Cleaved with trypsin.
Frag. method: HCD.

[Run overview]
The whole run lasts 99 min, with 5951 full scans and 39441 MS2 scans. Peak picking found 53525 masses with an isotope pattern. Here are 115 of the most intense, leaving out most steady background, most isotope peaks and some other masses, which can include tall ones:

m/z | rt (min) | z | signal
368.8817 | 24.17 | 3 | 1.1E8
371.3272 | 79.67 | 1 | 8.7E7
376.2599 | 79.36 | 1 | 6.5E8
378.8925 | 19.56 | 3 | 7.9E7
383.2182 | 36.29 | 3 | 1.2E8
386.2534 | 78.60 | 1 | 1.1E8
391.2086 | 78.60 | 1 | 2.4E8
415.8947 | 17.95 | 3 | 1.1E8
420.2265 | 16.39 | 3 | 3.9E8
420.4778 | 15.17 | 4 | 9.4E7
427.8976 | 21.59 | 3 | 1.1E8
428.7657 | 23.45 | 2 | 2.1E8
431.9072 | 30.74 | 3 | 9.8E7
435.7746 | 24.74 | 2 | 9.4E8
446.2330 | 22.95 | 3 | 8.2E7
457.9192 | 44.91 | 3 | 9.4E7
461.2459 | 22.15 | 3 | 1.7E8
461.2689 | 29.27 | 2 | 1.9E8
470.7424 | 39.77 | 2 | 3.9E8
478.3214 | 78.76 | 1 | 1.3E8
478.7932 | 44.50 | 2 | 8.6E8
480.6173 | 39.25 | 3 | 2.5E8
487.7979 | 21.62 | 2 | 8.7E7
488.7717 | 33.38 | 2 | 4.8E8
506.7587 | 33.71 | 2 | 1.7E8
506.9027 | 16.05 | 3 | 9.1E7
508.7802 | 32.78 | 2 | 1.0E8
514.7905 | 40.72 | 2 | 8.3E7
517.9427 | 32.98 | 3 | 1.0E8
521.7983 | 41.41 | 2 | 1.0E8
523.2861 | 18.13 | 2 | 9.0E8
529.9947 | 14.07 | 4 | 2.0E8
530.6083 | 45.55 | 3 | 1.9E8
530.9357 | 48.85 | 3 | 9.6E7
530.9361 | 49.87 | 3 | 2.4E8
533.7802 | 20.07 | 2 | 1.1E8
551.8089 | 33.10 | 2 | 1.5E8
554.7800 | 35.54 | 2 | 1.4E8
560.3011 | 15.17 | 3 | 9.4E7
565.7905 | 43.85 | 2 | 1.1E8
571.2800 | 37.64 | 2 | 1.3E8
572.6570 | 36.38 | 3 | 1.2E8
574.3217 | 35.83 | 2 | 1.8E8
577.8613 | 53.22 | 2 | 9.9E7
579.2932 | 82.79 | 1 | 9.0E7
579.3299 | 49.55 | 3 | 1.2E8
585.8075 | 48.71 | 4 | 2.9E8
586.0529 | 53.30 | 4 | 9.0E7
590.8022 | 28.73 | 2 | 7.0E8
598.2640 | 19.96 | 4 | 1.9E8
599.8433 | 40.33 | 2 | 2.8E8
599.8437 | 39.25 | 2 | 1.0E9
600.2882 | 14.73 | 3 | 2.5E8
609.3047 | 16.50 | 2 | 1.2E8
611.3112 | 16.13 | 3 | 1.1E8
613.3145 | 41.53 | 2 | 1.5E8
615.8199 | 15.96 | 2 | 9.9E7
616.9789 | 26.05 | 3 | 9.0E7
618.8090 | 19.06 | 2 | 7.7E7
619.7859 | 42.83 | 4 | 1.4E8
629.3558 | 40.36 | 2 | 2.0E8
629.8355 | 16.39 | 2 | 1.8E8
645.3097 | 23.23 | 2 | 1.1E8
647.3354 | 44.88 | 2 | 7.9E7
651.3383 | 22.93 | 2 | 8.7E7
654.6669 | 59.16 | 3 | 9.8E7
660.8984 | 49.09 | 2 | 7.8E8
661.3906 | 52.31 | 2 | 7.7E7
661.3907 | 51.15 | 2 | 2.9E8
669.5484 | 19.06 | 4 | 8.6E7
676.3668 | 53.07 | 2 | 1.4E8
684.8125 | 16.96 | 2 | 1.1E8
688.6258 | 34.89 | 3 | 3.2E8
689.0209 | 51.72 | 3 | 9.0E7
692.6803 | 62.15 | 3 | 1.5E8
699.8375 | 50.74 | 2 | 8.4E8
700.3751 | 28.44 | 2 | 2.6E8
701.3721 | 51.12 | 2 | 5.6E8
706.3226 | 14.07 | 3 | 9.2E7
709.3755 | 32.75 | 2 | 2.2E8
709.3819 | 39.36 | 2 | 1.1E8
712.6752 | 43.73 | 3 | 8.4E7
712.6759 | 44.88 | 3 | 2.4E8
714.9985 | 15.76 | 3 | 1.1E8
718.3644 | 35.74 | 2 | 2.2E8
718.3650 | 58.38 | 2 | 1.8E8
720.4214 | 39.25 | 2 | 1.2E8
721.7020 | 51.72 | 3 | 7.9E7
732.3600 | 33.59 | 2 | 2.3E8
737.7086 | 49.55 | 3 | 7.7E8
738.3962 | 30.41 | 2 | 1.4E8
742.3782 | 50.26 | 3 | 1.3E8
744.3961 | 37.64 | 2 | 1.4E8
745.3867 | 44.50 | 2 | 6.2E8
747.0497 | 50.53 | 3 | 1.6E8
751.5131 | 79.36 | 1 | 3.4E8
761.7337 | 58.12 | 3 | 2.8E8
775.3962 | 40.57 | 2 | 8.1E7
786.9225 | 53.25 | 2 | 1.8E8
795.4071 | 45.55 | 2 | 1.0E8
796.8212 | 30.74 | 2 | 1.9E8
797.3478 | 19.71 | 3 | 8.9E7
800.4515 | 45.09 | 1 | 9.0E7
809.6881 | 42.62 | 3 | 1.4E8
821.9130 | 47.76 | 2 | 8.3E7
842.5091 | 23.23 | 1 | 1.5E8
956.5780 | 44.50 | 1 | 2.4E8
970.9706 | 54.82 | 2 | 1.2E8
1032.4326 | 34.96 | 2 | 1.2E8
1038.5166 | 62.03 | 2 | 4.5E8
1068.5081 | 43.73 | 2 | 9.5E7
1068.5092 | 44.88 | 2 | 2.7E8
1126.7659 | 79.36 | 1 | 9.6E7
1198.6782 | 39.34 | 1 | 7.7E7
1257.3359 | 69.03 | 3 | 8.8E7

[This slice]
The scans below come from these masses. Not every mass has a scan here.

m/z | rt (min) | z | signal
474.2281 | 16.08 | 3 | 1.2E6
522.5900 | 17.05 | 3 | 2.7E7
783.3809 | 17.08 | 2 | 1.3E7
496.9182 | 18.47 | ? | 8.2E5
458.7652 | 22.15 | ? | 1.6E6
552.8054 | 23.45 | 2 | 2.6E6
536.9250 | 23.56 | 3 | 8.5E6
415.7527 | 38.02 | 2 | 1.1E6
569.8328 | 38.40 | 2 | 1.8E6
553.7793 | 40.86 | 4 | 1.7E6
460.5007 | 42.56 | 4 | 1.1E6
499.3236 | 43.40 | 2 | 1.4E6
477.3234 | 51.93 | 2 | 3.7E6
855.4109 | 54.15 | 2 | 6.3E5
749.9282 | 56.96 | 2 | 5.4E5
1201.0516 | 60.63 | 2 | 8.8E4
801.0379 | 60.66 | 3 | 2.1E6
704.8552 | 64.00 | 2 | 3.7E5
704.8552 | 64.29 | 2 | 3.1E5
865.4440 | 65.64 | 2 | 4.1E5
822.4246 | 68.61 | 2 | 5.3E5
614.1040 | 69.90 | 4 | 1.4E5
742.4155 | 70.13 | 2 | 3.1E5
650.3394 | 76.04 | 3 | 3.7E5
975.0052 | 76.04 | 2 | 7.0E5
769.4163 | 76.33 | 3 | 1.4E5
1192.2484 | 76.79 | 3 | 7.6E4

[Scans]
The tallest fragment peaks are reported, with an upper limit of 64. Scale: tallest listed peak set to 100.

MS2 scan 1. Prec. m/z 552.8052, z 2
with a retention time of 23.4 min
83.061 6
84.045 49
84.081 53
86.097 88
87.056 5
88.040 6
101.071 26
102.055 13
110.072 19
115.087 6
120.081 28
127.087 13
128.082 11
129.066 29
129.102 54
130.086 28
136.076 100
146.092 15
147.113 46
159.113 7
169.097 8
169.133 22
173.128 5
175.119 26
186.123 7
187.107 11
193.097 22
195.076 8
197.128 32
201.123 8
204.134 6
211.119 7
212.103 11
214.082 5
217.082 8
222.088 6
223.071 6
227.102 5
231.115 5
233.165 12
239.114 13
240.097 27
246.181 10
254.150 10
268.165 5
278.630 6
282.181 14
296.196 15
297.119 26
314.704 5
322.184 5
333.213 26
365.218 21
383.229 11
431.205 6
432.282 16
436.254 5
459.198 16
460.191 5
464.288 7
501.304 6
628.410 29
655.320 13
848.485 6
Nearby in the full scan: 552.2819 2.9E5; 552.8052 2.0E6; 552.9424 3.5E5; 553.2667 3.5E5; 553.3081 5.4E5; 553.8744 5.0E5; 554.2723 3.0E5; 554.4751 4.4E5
What each peak is:
- 147.113: y1
- 246.181: y2
- 333.213: y3
- 432.282: y4
- 628.410: y6
- 314.704: y6++
- 848.485: y8
- 129.102: y1-H2O
- 130.086: y1-NH3
- 239.114: b2-H2O
- 240.097: b2-NH3
- 297.119: b3-NH3
- 459.198: b4-H2O
- 460.191: b4-NH3
- 655.320: b6-H2O
- 101.071: a1
- 296.196: PVV internal
- 383.229: PVVS internal
- 84.045: immonium Q-NH3
- 84.081: immonium K-NH3
- 136.076: immonium Y
Proposed peptide: QQGYPVVSVK (firm, 99%)

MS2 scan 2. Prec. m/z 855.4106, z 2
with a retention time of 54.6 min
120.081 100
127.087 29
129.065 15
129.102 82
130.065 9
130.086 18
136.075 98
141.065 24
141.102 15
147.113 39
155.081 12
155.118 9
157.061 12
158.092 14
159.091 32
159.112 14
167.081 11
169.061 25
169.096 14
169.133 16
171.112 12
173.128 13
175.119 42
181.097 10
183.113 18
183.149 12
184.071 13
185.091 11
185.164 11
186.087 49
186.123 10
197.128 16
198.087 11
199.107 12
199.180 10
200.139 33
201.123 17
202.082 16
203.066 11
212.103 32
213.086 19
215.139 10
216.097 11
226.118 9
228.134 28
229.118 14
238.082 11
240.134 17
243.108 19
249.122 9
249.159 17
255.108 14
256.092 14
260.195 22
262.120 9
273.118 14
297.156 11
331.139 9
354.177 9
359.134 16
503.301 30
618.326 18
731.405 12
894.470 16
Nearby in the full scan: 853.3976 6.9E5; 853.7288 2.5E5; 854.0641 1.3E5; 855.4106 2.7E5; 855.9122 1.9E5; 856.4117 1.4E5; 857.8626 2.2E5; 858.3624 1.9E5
What each peak is:
- 147.113: y1
- 260.195: y2
- 503.301: y4
- 618.326: y5
- 731.405: y6
- 894.470: y7
- 186.087: b2
- 273.118: b3
- 129.102: y1-H2O
- 130.086: y1-NH3
- 169.061: b2-NH3
- 255.108: b3-H2O
- 256.092: b3-NH3
- 158.092: a2
- 359.134: DGW internal
- 136.075: immonium Y
- 159.091: immonium W
Proposed peptide: ANSDSNQVYLDGWLK (firm, 99%)

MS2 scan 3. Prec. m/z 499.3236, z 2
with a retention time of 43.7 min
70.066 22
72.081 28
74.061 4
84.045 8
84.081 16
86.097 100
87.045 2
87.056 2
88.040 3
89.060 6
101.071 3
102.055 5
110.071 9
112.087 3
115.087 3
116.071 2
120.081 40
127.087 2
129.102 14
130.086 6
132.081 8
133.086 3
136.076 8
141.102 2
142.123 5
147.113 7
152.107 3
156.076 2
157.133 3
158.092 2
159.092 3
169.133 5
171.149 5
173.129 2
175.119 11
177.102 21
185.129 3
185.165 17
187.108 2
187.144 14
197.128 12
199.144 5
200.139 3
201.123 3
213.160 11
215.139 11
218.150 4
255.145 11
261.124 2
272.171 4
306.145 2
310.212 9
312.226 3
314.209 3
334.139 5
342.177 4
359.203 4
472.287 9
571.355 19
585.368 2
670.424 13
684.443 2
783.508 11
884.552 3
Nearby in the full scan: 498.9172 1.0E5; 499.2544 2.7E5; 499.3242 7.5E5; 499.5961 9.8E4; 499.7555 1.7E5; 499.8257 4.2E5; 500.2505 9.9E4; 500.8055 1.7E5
What each peak is:
- 175.119: y1
- 272.171: y2
- 359.203: y3
- 472.287: y4
- 571.355: y5
- 670.424: y6
- 783.508: y7
- 884.552: y8
- 215.139: b2
- 158.092: y1-NH3
- 255.145: y2-NH3
- 342.177: y3-NH3
- 197.128: b2-H2O
- 310.212: b3-H2O
- 187.144: a2
- 171.149: VV-CO internal
- 173.129: IS-CO internal
- 185.165: LV-CO internal
- 199.144: VV internal
- 201.123: IS internal
- 213.160: LV internal
- 312.226: LVV internal
- 314.209: TLV internal
- 70.066: immonium P
- 72.081: immonium V
- 74.061: immonium T
- 86.097: immonium L/I
- 112.087: immonium R-NH3
Proposed peptide: LTLVVISPR (firm, 99%)

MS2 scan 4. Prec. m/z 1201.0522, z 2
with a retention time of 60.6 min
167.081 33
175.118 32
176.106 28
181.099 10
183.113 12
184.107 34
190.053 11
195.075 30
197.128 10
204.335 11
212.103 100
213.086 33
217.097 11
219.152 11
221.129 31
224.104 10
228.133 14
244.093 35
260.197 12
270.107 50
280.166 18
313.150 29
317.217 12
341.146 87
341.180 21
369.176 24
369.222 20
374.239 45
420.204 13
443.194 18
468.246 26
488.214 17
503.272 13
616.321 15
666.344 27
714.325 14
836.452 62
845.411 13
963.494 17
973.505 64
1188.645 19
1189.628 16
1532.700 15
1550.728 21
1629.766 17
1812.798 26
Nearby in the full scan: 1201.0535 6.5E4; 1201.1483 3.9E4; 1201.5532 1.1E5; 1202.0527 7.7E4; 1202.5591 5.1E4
What each peak is:
- 260.197: y2
- 317.217: y3
- 374.239: y4
- 666.344: y6
- 836.452: y8
- 973.505: y9
- 1550.728: y14
- 443.194: b4-NH3
- 221.129: a2
- 228.133: GGI internal
- 244.093: EGG internal
- 313.150: TPN internal
- 341.146: PNE internal
- 488.214: PNEF internal
Proposed peptide: FTPNEFDSFDEVHGLYEGGIK (good, 90%)

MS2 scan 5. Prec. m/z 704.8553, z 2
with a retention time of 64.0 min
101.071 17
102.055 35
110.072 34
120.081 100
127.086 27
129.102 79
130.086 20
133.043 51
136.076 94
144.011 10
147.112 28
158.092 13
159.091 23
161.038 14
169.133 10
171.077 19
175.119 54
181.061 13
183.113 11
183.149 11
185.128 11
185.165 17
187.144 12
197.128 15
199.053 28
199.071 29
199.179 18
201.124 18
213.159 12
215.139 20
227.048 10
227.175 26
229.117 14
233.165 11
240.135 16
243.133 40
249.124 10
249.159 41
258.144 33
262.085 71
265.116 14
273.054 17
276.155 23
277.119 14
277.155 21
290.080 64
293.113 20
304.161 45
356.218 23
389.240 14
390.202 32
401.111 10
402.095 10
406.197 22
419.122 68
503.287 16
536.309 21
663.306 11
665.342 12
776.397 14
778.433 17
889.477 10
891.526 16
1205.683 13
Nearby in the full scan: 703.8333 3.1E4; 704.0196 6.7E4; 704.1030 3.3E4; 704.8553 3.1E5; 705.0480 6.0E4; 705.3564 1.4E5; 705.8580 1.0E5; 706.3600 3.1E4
What each peak is:
- 147.112: y1
- 276.155: y2
- 389.240: y3
- 536.309: y4
- 778.433: y6
- 290.080: b2
- 419.122: b3
- 129.102: y1-H2O
- 130.086: y1-NH3
- 258.144: y2-H2O
- 401.111: b3-H2O
- 133.043: a1
- 262.085: a2
- 356.218: LLE internal
- 390.202: LEF internal
- 503.287: LLEF internal
- 102.055: immonium E
- 120.081: immonium F
Proposed peptide: C[Carbamidomethyl]EEVLLEFIEK (firm, 99%)

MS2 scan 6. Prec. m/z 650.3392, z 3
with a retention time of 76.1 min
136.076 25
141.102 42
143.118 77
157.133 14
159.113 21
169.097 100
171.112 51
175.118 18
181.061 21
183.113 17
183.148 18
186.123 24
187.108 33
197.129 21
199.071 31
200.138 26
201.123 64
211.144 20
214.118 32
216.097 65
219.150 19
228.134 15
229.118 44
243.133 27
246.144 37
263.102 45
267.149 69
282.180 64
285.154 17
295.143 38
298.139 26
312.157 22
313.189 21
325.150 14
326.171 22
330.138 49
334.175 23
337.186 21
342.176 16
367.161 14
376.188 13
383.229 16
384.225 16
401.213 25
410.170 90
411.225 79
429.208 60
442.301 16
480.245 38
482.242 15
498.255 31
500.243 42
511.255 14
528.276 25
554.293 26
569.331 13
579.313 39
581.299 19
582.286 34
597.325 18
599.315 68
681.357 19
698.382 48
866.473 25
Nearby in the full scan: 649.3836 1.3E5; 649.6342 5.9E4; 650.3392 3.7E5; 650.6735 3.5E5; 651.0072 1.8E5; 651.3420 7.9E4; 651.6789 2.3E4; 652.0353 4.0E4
What each peak is:
- 246.144: y2
- 171.112: b2
- 500.243: b5
- 599.315: b6
- 698.382: b7
- 866.473: b9
- 228.134: y2-H2O
- 229.118: y2-NH3
- 581.299: b6-H2O
- 582.286: b6-NH3
- 681.357: b7-NH3
- 143.118: a2
- 282.180: PAL internal
- 313.189: NVV internal
- 330.138: SQN internal
- 334.175: SVF internal
- 342.176: QNV internal
- 376.188: FDL internal
- 410.170: FFD internal
- 411.225: PALE internal
- 429.208: VSQN internal
- 498.255: PALES internal
- 597.325: PALESV internal
Proposed peptide: AVSQNVVPALESVFFDLN (good, 90%)

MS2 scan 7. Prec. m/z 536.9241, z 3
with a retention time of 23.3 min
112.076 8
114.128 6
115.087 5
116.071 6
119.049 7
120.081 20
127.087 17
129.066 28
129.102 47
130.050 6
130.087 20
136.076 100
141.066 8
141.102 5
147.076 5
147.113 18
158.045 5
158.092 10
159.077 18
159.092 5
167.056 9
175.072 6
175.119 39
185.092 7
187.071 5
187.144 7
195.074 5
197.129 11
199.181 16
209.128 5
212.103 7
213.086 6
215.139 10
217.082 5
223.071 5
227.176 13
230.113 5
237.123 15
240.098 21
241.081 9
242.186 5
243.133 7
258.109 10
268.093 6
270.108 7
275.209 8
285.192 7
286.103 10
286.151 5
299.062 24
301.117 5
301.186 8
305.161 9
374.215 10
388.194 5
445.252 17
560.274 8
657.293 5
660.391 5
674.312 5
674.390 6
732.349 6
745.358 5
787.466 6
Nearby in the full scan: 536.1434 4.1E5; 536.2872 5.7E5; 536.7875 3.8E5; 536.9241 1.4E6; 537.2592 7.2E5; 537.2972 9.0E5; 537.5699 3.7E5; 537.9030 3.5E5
What each peak is:
- 175.119: y1
- 374.215: y3
- 445.252: y4
- 560.274: y5
- 674.312: y6
- 745.358: y7
- 285.192: b2
- 158.092: y1-NH3
- 286.151: y2-NH3
- 657.293: y6-NH3
- 258.109: DAA internal
- 136.076: immonium Y
Proposed peptide: IK[Carbamyl]EASEYANDAAQR (fair, 75%) / [Carbamyl]-IKEASEYANDAAQR (speculative, 10%)
Too few site-determining ions to place the modification firmly.

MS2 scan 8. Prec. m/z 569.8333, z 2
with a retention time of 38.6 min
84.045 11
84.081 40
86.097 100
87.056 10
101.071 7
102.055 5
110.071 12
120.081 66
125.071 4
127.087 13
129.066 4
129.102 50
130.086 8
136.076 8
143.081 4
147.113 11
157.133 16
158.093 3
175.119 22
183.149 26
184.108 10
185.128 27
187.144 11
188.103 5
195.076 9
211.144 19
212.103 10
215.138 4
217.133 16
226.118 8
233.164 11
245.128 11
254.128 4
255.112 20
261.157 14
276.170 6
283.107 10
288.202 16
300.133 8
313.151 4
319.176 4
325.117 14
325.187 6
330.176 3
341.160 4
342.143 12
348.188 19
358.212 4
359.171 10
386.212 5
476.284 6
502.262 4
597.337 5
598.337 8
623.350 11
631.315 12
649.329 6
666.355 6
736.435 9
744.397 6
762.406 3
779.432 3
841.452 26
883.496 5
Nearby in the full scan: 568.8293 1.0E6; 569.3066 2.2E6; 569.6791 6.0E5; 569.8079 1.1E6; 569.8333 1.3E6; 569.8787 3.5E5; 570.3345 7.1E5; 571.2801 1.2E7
What each peak is:
- 175.119: y1
- 631.315: y5
- 744.397: y6
- 841.452: y7
- 185.128: b2
- 158.093: y1-NH3
- 157.133: a2
- 325.187: PIN internal
- 84.045: immonium Q-NH3
- 86.097: immonium L/I
- 87.056: immonium N
- 101.071: immonium Q
Proposed peptide: IAIPINVQDR (firm, 99%)

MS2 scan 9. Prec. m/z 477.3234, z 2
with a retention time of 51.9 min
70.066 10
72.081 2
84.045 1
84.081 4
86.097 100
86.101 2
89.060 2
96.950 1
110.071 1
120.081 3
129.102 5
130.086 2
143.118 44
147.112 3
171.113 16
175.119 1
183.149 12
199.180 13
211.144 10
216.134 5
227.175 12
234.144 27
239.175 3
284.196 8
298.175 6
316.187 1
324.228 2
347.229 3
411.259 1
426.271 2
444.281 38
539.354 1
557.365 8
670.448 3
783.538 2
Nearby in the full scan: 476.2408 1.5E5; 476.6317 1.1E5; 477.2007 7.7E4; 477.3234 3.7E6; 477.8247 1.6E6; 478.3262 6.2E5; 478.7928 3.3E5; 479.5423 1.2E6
What each peak is:
- 147.112: y1
- 234.144: y2
- 347.229: y3
- 444.281: y4
- 557.365: y5
- 670.448: y6
- 783.538: y7
- 171.113: b2
- 284.196: b3
- 129.102: y1-H2O
- 130.086: y1-NH3
- 216.134: y2-H2O
- 426.271: y4-H2O
- 539.354: y5-H2O
- 143.118: a2
- 183.149: IP-CO internal
- 199.180: LL-CO internal
- 211.144: IP internal
- 227.175: LL internal
- 298.175: PIS internal
- 324.228: LIP internal
- 411.259: IPIS internal
- 70.066: immonium P
- 84.081: immonium K-NH3
- 86.097: immonium L/I
Proposed peptide: GLLLIPISK (firm, 99%)

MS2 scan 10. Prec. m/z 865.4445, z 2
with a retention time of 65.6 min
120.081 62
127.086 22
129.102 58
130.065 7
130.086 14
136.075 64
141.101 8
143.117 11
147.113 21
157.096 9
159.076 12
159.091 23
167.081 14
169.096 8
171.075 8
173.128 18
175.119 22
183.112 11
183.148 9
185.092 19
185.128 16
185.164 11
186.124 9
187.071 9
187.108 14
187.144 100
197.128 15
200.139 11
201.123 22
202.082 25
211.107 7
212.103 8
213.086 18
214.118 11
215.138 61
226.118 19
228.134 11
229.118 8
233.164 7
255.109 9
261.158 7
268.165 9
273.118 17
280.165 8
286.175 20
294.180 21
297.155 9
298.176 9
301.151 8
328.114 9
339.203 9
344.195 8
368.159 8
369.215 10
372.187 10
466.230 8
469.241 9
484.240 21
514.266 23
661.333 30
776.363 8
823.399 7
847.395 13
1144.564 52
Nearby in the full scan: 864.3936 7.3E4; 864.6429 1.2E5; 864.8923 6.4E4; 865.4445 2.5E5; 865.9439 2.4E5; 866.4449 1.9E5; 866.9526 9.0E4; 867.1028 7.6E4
What each peak is:
- 147.113: y1
- 294.180: y2
- 514.266: y4
- 661.333: y5
- 776.363: y6
- 847.395: y7
- 1144.564: y10
- 215.138: b2
- 286.175: b3
- 129.102: y1-H2O
- 130.086: y1-NH3
- 197.128: b2-H2O
- 268.165: b3-H2O
- 469.241: b5-H2O
- 187.144: a2
- 157.096: PS-CO internal
- 159.076: AS internal
- 167.081: PS-H2O internal
- 173.128: SL-CO internal
- 183.112: SL-H2O internal
- 185.092: PS internal
- 185.128: LA internal
- 186.124: NV-CO internal
- 187.071: AD internal
- 201.123: SL internal
- 202.082: SN internal
- 214.118: NV internal
- 255.109: ASN-H2O internal
- 273.118: ASN internal
- 280.165: PSL-H2O internal
- 298.176: PSL internal
- 301.151: SNV internal
- 368.159: FGY internal
- 369.215: PSLA internal
- 372.187: ASNV internal
- 484.240: PSLAD internal
- 120.081: immonium F
- 136.075: immonium Y
Proposed peptide: TLASNVPSLADFGYFK (firm, 99%)

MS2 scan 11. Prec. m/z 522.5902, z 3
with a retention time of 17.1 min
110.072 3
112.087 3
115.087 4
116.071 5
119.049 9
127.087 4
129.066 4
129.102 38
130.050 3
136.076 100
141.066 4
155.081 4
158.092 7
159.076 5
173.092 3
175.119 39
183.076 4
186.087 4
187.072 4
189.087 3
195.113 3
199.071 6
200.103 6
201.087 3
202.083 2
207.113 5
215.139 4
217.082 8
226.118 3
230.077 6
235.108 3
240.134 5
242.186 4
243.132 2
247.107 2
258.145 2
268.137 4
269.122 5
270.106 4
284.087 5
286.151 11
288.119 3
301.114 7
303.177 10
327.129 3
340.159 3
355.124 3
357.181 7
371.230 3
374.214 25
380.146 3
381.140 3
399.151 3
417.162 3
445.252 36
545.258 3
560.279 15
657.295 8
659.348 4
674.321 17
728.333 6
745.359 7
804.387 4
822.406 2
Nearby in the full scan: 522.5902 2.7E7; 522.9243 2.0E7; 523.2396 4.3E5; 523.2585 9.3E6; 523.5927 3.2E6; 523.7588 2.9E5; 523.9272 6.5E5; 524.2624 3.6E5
What each peak is:
- 175.119: y1
- 303.177: y2
- 374.214: y3
- 445.252: y4
- 560.279: y5
- 674.321: y6
- 745.359: y7
- 242.186: b2
- 371.230: b3
- 158.092: y1-NH3
- 286.151: y2-NH3
- 657.295: y6-NH3
- 728.333: y7-NH3
- 141.066: AS-H2O internal
- 159.076: AS internal
- 173.092: EA-CO internal
- 183.076: EA-H2O internal
- 186.087: AN internal
- 187.072: DA internal
- 189.087: SE-CO internal
- 199.071: SE-H2O internal
- 200.103: AQ internal
- 201.087: EA internal
- 202.083: ND-CO internal
- 207.113: YA-CO internal
- 217.082: SE internal
- 230.077: ND internal
- 235.108: YA internal
- 240.134: KE-H2O internal
- 258.145: KE internal
- 270.106: EAS-H2O internal
- 288.119: EAS internal
- 301.114: AND internal
- 380.146: SEY internal
- 417.162: EASE internal
- 112.087: immonium R-NH3
- 136.076: immonium Y
Proposed peptide: IKEASEYANDAAQR (firm, 98%)

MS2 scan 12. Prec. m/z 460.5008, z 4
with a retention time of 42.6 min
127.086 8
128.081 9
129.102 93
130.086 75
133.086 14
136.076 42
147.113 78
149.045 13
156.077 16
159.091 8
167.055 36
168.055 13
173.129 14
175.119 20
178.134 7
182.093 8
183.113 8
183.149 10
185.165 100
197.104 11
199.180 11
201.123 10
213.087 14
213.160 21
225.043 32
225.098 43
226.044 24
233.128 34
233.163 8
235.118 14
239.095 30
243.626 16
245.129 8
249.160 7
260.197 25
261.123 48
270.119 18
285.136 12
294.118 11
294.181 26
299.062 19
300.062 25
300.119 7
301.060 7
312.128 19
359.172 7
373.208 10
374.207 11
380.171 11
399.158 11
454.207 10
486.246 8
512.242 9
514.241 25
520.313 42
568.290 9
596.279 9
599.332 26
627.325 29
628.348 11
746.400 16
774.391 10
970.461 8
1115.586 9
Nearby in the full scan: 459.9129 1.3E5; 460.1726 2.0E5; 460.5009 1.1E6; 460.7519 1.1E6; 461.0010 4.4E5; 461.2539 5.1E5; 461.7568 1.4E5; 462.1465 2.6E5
What each peak is:
- 147.113: y1
- 260.197: y2
- 520.313: y4
- 1115.586: y9
- 213.160: b2
- 129.102: y1-H2O
- 130.086: y1-NH3
- 185.165: a2
- 294.118: SSH-H2O internal
- 300.119: SPD internal
- 312.128: SSH internal
- 374.207: PYI internal
- 596.279: PDVFH internal
- 136.076: immonium Y
Proposed peptide: LVLSSHSPDVFHPYIK (good, 90%)

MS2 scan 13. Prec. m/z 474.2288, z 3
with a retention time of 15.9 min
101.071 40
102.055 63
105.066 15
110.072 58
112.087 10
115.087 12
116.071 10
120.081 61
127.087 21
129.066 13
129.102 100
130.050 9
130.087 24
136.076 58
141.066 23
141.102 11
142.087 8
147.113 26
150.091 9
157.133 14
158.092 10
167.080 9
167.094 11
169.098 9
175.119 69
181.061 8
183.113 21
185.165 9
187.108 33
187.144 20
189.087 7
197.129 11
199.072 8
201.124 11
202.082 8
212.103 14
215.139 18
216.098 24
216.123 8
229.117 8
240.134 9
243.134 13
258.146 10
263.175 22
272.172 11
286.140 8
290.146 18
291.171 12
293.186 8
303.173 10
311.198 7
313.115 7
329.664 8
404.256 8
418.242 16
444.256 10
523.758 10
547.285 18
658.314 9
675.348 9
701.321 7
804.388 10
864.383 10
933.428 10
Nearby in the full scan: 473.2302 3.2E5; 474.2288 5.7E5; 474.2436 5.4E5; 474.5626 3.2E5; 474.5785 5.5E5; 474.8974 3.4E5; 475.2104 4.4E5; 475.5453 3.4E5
What each peak is:
- 147.113: y1
- 701.321: y6
- 864.383: y7
- 229.117: b2
- 129.102: y1-H2O
- 130.087: y1-NH3
- 201.124: a2
- 101.071: immonium Q
- 110.072: immonium H
- 136.076: immonium Y
Proposed peptide: LDSQIYGDH[Carbamidomethyl]TSK (speculative, 30%) / LDSQIYGD[Carbamidomethyl]HTSK (speculative, 5%)
Too few site-determining ions to place the modification firmly.

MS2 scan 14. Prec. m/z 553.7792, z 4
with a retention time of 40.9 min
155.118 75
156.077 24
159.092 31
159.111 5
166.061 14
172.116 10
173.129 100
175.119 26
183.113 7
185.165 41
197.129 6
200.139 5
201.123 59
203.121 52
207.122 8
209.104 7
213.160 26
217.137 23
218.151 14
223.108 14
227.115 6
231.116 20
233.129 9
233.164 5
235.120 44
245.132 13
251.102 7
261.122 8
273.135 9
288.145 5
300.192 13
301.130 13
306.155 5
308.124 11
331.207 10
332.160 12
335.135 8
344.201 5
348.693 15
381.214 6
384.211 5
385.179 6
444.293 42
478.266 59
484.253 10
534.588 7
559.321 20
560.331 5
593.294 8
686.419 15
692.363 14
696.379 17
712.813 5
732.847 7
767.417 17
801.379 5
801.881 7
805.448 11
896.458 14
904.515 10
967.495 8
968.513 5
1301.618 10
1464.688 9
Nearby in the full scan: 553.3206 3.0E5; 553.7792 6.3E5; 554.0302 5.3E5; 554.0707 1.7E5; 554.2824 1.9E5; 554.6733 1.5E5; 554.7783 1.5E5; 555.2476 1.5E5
What each peak is:
- 175.119: y1
- 331.207: y3
- 444.293: y4
- 559.321: y5
- 696.379: y6
- 348.693: y6++
- 767.417: y7
- 384.211: y7++
- 896.458: y8
- 967.495: y9
- 484.253: y9++
- 1301.618: y12
- 1464.688: y13
- 732.847: y13++
- 801.379: y14++
- 534.588: y14+++
- 231.116: b2
- 344.201: b3
- 203.121: a2
- 306.155: APH internal
- 335.135: YGN internal
- 801.881: y14++ isotope
Proposed peptide: VMIVAPHYGNYAEAHDIGVR (firm, 99%)
Probably co-isolated: SIVLVDPYAK (2+, m/z 552.82): b2 201.123, y2 218.151, b3 300.192, y3 381.214, y4 478.266, y5 593.294, y6 692.363, y7 805.448, y8 904.515

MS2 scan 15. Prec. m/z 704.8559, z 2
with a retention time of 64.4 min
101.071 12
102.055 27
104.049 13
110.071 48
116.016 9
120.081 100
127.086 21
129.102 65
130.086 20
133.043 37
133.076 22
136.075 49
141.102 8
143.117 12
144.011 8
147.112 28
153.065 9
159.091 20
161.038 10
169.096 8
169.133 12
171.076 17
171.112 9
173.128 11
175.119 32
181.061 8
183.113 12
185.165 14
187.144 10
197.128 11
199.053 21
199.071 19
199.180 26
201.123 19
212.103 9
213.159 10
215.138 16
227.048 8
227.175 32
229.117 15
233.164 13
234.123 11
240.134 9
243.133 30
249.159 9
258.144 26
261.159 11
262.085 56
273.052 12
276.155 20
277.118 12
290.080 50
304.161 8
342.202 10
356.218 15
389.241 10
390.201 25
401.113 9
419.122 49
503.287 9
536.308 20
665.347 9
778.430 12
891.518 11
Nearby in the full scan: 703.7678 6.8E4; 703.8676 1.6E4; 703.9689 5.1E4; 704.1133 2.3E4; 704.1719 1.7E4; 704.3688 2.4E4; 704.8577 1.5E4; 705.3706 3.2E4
The same precursor as scan 5 and at about the same time. The peaks in common include that scan's b2, b3, y1, y2, y3, y4 and y6.
What each peak is:
- 147.112: y1
- 276.155: y2
- 389.241: y3
- 536.308: y4
- 665.347: y5
- 778.430: y6
- 891.518: y7
- 290.080: b2
- 419.122: b3
- 129.102: y1-H2O
- 130.086: y1-NH3
- 258.144: y2-H2O
- 401.113: b3-H2O
- 133.043: a1
- 262.085: a2
- 342.202: EVL internal
- 356.218: LLE internal
- 390.201: LEF internal
- 503.287: LLEF internal
- 102.055: immonium E
- 120.081: immonium F
Proposed peptide: C[Carbamidomethyl]EEVLLEFIEK (firm, 99%)

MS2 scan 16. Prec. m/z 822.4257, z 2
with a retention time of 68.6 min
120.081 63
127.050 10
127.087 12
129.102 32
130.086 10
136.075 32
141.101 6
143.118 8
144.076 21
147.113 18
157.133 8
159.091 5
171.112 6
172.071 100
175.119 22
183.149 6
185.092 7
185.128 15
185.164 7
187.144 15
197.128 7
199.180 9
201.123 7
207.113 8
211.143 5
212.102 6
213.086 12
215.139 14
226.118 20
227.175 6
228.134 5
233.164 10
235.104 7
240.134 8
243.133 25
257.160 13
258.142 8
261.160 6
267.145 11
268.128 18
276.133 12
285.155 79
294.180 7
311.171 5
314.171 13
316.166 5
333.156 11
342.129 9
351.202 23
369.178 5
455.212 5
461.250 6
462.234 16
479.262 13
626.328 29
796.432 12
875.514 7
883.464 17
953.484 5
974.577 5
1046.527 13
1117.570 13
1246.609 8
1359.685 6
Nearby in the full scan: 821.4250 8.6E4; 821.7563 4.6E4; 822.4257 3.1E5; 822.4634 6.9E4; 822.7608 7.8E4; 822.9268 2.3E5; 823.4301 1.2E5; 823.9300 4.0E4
What each peak is:
- 147.113: y1
- 294.180: y2
- 351.202: y3
- 479.262: y4
- 626.328: y5
- 796.432: y7
- 883.464: y8
- 1046.527: y9
- 1117.570: y10
- 1246.609: y11
- 1359.685: y12
- 172.071: b2
- 285.155: b3
- 129.102: y1-H2O
- 130.086: y1-NH3
- 461.250: y4-H2O
- 462.234: y4-NH3
- 267.145: b3-H2O
- 268.128: b3-NH3
- 144.076: a2
- 257.160: a3
- 143.118: GI-CO internal
- 171.112: GI internal
- 199.180: IL-CO internal
- 215.139: LE-CO internal
- 227.175: IL internal
- 233.164: IF-CO internal
- 240.134: SGI-H2O internal
- 243.133: LE internal
- 258.142: SGI internal
- 261.160: IF internal
- 276.133: FQ internal
- 314.171: LEA internal
- 333.156: FQG internal
- 120.081: immonium F
- 136.075: immonium Y
Proposed peptide: NGILEAYSGIFQGFK (firm, 99%)

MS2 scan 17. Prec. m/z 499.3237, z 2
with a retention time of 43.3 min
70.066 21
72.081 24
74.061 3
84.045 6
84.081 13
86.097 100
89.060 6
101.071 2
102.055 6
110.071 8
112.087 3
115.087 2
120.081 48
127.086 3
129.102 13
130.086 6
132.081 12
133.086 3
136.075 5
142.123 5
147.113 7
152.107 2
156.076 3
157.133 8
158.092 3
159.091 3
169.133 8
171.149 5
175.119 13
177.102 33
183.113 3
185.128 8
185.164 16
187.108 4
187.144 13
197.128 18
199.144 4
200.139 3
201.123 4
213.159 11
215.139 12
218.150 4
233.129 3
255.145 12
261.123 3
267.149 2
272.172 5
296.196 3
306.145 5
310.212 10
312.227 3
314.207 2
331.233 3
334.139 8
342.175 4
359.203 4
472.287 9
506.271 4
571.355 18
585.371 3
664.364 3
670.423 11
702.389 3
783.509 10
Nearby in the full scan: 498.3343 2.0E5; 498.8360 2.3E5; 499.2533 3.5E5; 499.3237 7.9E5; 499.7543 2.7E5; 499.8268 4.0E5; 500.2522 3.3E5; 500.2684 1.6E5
Same precursor as scan 3 and at about the same time. Recurring here: that scan's b2, y1, y2, y3, y4, y5, y6 and y7.
What each peak is:
- 175.119: y1
- 272.172: y2
- 359.203: y3
- 472.287: y4
- 571.355: y5
- 670.423: y6
- 783.509: y7
- 215.139: b2
- 158.092: y1-NH3
- 255.145: y2-NH3
- 342.175: y3-NH3
- 197.128: b2-H2O
- 310.212: b3-H2O
- 187.144: a2
- 171.149: VV-CO internal
- 183.113: IS-H2O internal
- 185.164: LV-CO internal
- 199.144: VV internal
- 201.123: IS internal
- 213.159: LV internal
- 296.196: TLV-H2O internal
- 312.227: LVV internal
- 314.207: TLV internal
- 70.066: immonium P
- 72.081: immonium V
- 74.061: immonium T
- 86.097: immonium L/I
- 112.087: immonium R-NH3
Proposed peptide: LTLVVISPR (firm, 99%)

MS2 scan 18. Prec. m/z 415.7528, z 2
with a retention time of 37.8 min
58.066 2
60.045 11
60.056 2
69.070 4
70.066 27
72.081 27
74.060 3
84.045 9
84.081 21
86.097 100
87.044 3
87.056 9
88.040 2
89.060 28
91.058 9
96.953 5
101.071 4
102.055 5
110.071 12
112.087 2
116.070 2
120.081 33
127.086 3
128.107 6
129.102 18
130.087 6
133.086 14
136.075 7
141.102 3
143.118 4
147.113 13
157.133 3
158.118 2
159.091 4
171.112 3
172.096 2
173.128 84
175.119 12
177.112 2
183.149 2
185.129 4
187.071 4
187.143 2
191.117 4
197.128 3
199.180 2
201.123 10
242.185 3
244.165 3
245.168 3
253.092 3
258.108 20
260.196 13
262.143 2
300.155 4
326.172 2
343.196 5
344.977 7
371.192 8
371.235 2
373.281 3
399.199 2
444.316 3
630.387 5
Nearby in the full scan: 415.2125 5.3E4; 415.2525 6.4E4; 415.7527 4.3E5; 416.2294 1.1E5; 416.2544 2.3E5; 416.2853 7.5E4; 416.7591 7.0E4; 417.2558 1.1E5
What each peak is:
- 147.113: y1
- 260.196: y2
- 373.281: y3
- 444.316: y4
- 630.387: y6
- 201.123: b2
- 129.102: y1-H2O
- 130.087: y1-NH3
- 242.185: y2-H2O
- 60.045: a1
- 173.128: a2
- 244.165: a3
- 157.133: IA-CO internal
- 185.129: IA internal
- 187.071: AD internal
- 258.108: ADA internal
- 300.155: IAD internal
- 371.192: IADA internal
- 84.081: immonium K-NH3
- 86.097: immonium L/I
- 88.040: immonium D
Proposed peptide: SIADALLK (good, 95%)

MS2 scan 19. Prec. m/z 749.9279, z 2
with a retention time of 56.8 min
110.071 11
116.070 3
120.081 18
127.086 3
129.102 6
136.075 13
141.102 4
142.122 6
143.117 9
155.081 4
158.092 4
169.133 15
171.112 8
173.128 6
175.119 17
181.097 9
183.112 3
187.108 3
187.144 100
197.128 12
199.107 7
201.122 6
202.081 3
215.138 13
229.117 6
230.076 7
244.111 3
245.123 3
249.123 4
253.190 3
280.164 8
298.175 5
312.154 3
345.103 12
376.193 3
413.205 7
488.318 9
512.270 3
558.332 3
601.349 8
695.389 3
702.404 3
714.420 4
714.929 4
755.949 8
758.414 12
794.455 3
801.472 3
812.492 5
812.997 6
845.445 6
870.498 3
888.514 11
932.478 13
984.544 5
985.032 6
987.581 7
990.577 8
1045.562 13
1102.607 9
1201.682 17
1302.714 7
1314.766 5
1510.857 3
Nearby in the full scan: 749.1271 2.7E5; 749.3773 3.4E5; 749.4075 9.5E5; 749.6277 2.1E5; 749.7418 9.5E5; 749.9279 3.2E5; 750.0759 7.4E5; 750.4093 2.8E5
What each peak is:
- 175.119: y1
- 488.318: y4
- 888.514: y8
- 987.581: y9
- 1102.607: y10
- 1201.682: y11
- 1302.714: y12
- 197.128: b2
- 298.175: b3
- 512.270: b5
- 158.092: y1-NH3
- 870.498: y8-H2O
- 280.164: b3-H2O
- 169.133: a2
- 413.205: PTVD internal
Proposed peptide: VPTVDVSVVDLTVR (firm, 99%)

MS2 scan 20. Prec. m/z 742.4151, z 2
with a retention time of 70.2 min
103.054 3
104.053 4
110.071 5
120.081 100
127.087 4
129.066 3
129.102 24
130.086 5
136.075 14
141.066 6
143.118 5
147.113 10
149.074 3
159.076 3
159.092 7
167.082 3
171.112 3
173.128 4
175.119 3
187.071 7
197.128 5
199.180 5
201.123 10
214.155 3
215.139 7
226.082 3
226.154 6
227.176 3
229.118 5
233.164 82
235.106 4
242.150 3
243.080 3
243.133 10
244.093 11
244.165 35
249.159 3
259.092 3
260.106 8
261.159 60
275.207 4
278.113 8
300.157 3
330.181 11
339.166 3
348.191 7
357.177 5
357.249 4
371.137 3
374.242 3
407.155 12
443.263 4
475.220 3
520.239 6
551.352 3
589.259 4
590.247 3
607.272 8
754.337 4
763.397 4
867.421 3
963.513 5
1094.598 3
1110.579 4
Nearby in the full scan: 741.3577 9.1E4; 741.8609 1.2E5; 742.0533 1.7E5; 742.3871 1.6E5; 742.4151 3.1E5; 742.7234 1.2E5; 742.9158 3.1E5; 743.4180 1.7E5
What each peak is:
- 147.113: y1
- 244.165: y2
- 357.249: y3
- 763.397: y6
- 963.513: y8
- 1110.579: y9
- 261.159: b2
- 374.242: b3
- 129.102: y1-H2O
- 130.086: y1-NH3
- 226.154: y2-H2O
- 233.164: a2
- 173.128: SL-CO internal
- 199.180: LI-CO internal
- 201.123: SL internal
- 215.139: EI-CO internal
- 226.082: NE-H2O internal
- 227.176: LI internal
- 235.106: FS internal
- 243.133: EI internal
- 244.093: NE internal
- 278.113: YN internal
- 330.181: IFS-H2O internal
- 339.166: NEI-H2O internal
- 348.191: IFS internal
- 357.177: NEI internal
- 407.155: YNE internal
- 520.239: LYNE internal
- 120.081: immonium F
- 136.075: immonium Y
Proposed peptide: FLIFSLYNEIPK (firm, 99%)

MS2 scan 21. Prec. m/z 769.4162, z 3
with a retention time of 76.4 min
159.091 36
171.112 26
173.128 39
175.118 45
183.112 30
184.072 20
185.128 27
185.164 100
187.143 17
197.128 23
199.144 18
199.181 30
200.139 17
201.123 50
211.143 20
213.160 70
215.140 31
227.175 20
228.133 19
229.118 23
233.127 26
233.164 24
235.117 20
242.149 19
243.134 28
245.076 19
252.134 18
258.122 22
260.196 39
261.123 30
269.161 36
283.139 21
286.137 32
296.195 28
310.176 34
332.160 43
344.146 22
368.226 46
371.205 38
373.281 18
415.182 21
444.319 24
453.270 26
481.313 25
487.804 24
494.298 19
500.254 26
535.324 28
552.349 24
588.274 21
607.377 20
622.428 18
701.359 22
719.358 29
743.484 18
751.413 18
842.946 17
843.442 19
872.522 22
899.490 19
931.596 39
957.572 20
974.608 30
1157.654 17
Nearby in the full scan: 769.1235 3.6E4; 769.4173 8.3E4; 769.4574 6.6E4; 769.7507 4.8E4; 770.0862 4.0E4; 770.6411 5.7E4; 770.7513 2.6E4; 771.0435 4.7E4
What each peak is:
- 260.196: y2
- 373.281: y3
- 187.143: y3++
- 444.319: y4
- 743.484: y6
- 872.522: y7
- 1157.654: y10
- 213.160: b2
- 719.358: b6
- 185.164: a2
- 286.137: AVD internal
- 332.160: PYA internal
- 344.146: VED internal
- 371.205: IWA internal
- 415.182: DGLE internal
- 159.091: immonium W
Proposed peptide: LVVEDYPYAVDGLEIWAIIK (good, 90%)

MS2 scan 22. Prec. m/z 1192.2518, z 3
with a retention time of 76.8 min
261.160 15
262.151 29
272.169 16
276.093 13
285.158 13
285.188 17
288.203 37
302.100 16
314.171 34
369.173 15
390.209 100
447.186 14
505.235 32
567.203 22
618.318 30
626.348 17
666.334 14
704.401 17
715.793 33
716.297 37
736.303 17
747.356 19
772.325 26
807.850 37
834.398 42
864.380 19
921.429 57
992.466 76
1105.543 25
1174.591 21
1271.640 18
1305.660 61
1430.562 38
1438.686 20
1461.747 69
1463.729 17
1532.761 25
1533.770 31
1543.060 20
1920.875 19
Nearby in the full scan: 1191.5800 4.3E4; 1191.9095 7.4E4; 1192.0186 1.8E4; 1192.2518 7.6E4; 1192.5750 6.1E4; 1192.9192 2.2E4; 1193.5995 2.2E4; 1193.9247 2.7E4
What each peak is:
- 262.151: y2
- 390.209: y3
- 505.235: y4
- 618.318: y5
- 747.356: y6
- 834.398: y7
- 921.429: y8
- 992.466: y9
- 1105.543: y10
- 1305.660: y12
- 1461.747: y14
- 1532.761: y15
- 567.203: b5
- 1430.562: b14
- 314.171: ALE internal
- 1533.770: y15 isotope
Proposed peptide: YSSDNPESSTYAAGLALEALAGVISLASSEIDQSR via the M+2 peak (good, 90%)

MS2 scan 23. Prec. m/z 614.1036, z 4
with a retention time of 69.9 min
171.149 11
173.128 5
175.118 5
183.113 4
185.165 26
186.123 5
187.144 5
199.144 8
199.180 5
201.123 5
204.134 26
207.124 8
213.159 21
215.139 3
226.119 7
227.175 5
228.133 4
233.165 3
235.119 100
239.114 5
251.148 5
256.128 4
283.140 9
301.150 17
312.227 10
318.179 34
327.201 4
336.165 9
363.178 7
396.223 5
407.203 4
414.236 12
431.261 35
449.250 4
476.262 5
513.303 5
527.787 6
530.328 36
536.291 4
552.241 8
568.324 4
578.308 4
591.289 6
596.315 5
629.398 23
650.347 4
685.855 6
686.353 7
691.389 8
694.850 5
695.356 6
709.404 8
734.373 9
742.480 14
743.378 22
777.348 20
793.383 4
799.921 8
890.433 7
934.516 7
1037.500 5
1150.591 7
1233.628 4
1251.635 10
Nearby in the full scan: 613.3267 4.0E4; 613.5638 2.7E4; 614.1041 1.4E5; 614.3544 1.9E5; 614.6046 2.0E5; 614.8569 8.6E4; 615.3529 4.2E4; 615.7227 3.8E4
What each peak is:
- 204.134: y2
- 318.179: y3
- 431.261: y4
- 530.328: y5
- 629.398: y6
- 742.480: y7
- 235.119: b2
- 336.165: b3
- 449.250: b4
- 596.315: b5
- 709.404: b6
- 934.516: b8
- 536.291: b9++
- 650.347: b11++
- 743.378: b13++
- 799.921: b14++
- 186.123: y2-H2O
- 301.150: y3-NH3
- 414.236: y4-NH3
- 513.303: y5-NH3
- 578.308: b5-H2O
- 691.389: b6-H2O
- 734.373: b13-H2O++
- 207.124: a2
- 568.324: a5
- 171.149: VV-CO internal
- 185.165: LV-CO internal
- 187.144: TI-CO internal
- 199.144: VV internal
- 199.180: LI-CO internal
- 213.159: LV internal
- 215.139: TI internal
- 226.119: PQ internal
- 227.175: LI internal
- 228.133: LN internal
- 239.114: HT internal
- 251.148: HI internal
- 312.227: LVV internal
- 327.201: VLN internal
- 363.178: PQH internal
- 476.262: LPQH internal
- 591.289: PQHID internal
Proposed peptide: PHTIFLPQHIDADLILVVLNGK (firm, 99%)

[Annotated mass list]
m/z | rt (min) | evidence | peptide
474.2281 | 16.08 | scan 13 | LDSQIYGDH[Carbamidomethyl]TSK (only a guess)
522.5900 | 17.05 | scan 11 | IKEASEYANDAAQR
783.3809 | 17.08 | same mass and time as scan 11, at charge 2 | IKEASEYANDAAQR
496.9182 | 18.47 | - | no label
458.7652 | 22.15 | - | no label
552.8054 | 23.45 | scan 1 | QQGYPVVSVK
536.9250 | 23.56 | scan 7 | IK[Carbamyl]EASEYANDAAQR (site uncertain)
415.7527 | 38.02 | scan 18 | SIADALLK
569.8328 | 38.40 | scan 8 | IAIPINVQDR
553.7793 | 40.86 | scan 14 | VMIVAPHYGNYAEAHDIGVR
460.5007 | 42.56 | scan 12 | LVLSSHSPDVFHPYIK
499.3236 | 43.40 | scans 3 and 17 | LTLVVISPR
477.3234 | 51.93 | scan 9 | GLLLIPISK
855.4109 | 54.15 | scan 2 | ANSDSNQVYLDGWLK
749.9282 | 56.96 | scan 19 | VPTVDVSVVDLTVR
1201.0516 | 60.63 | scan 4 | FTPNEFDSFDEVHGLYEGGIK
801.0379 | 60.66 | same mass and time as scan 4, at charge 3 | FTPNEFDSFDEVHGLYEGGIK
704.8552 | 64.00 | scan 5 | C[Carbamidomethyl]EEVLLEFIEK
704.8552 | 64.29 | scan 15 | C[Carbamidomethyl]EEVLLEFIEK
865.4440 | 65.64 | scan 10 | TLASNVPSLADFGYFK
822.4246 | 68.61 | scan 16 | NGILEAYSGIFQGFK
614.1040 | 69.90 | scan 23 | PHTIFLPQHIDADLILVVLNGK
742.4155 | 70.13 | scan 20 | FLIFSLYNEIPK
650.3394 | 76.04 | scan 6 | AVSQNVVPALESVFFDLN
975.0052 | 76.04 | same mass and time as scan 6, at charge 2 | AVSQNVVPALESVFFDLN
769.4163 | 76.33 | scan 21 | LVVEDYPYAVDGLEIWAIIK
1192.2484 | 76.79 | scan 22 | YSSDNPESSTYAAGLALEALAGVISLASSEIDQSR via the M+2 peak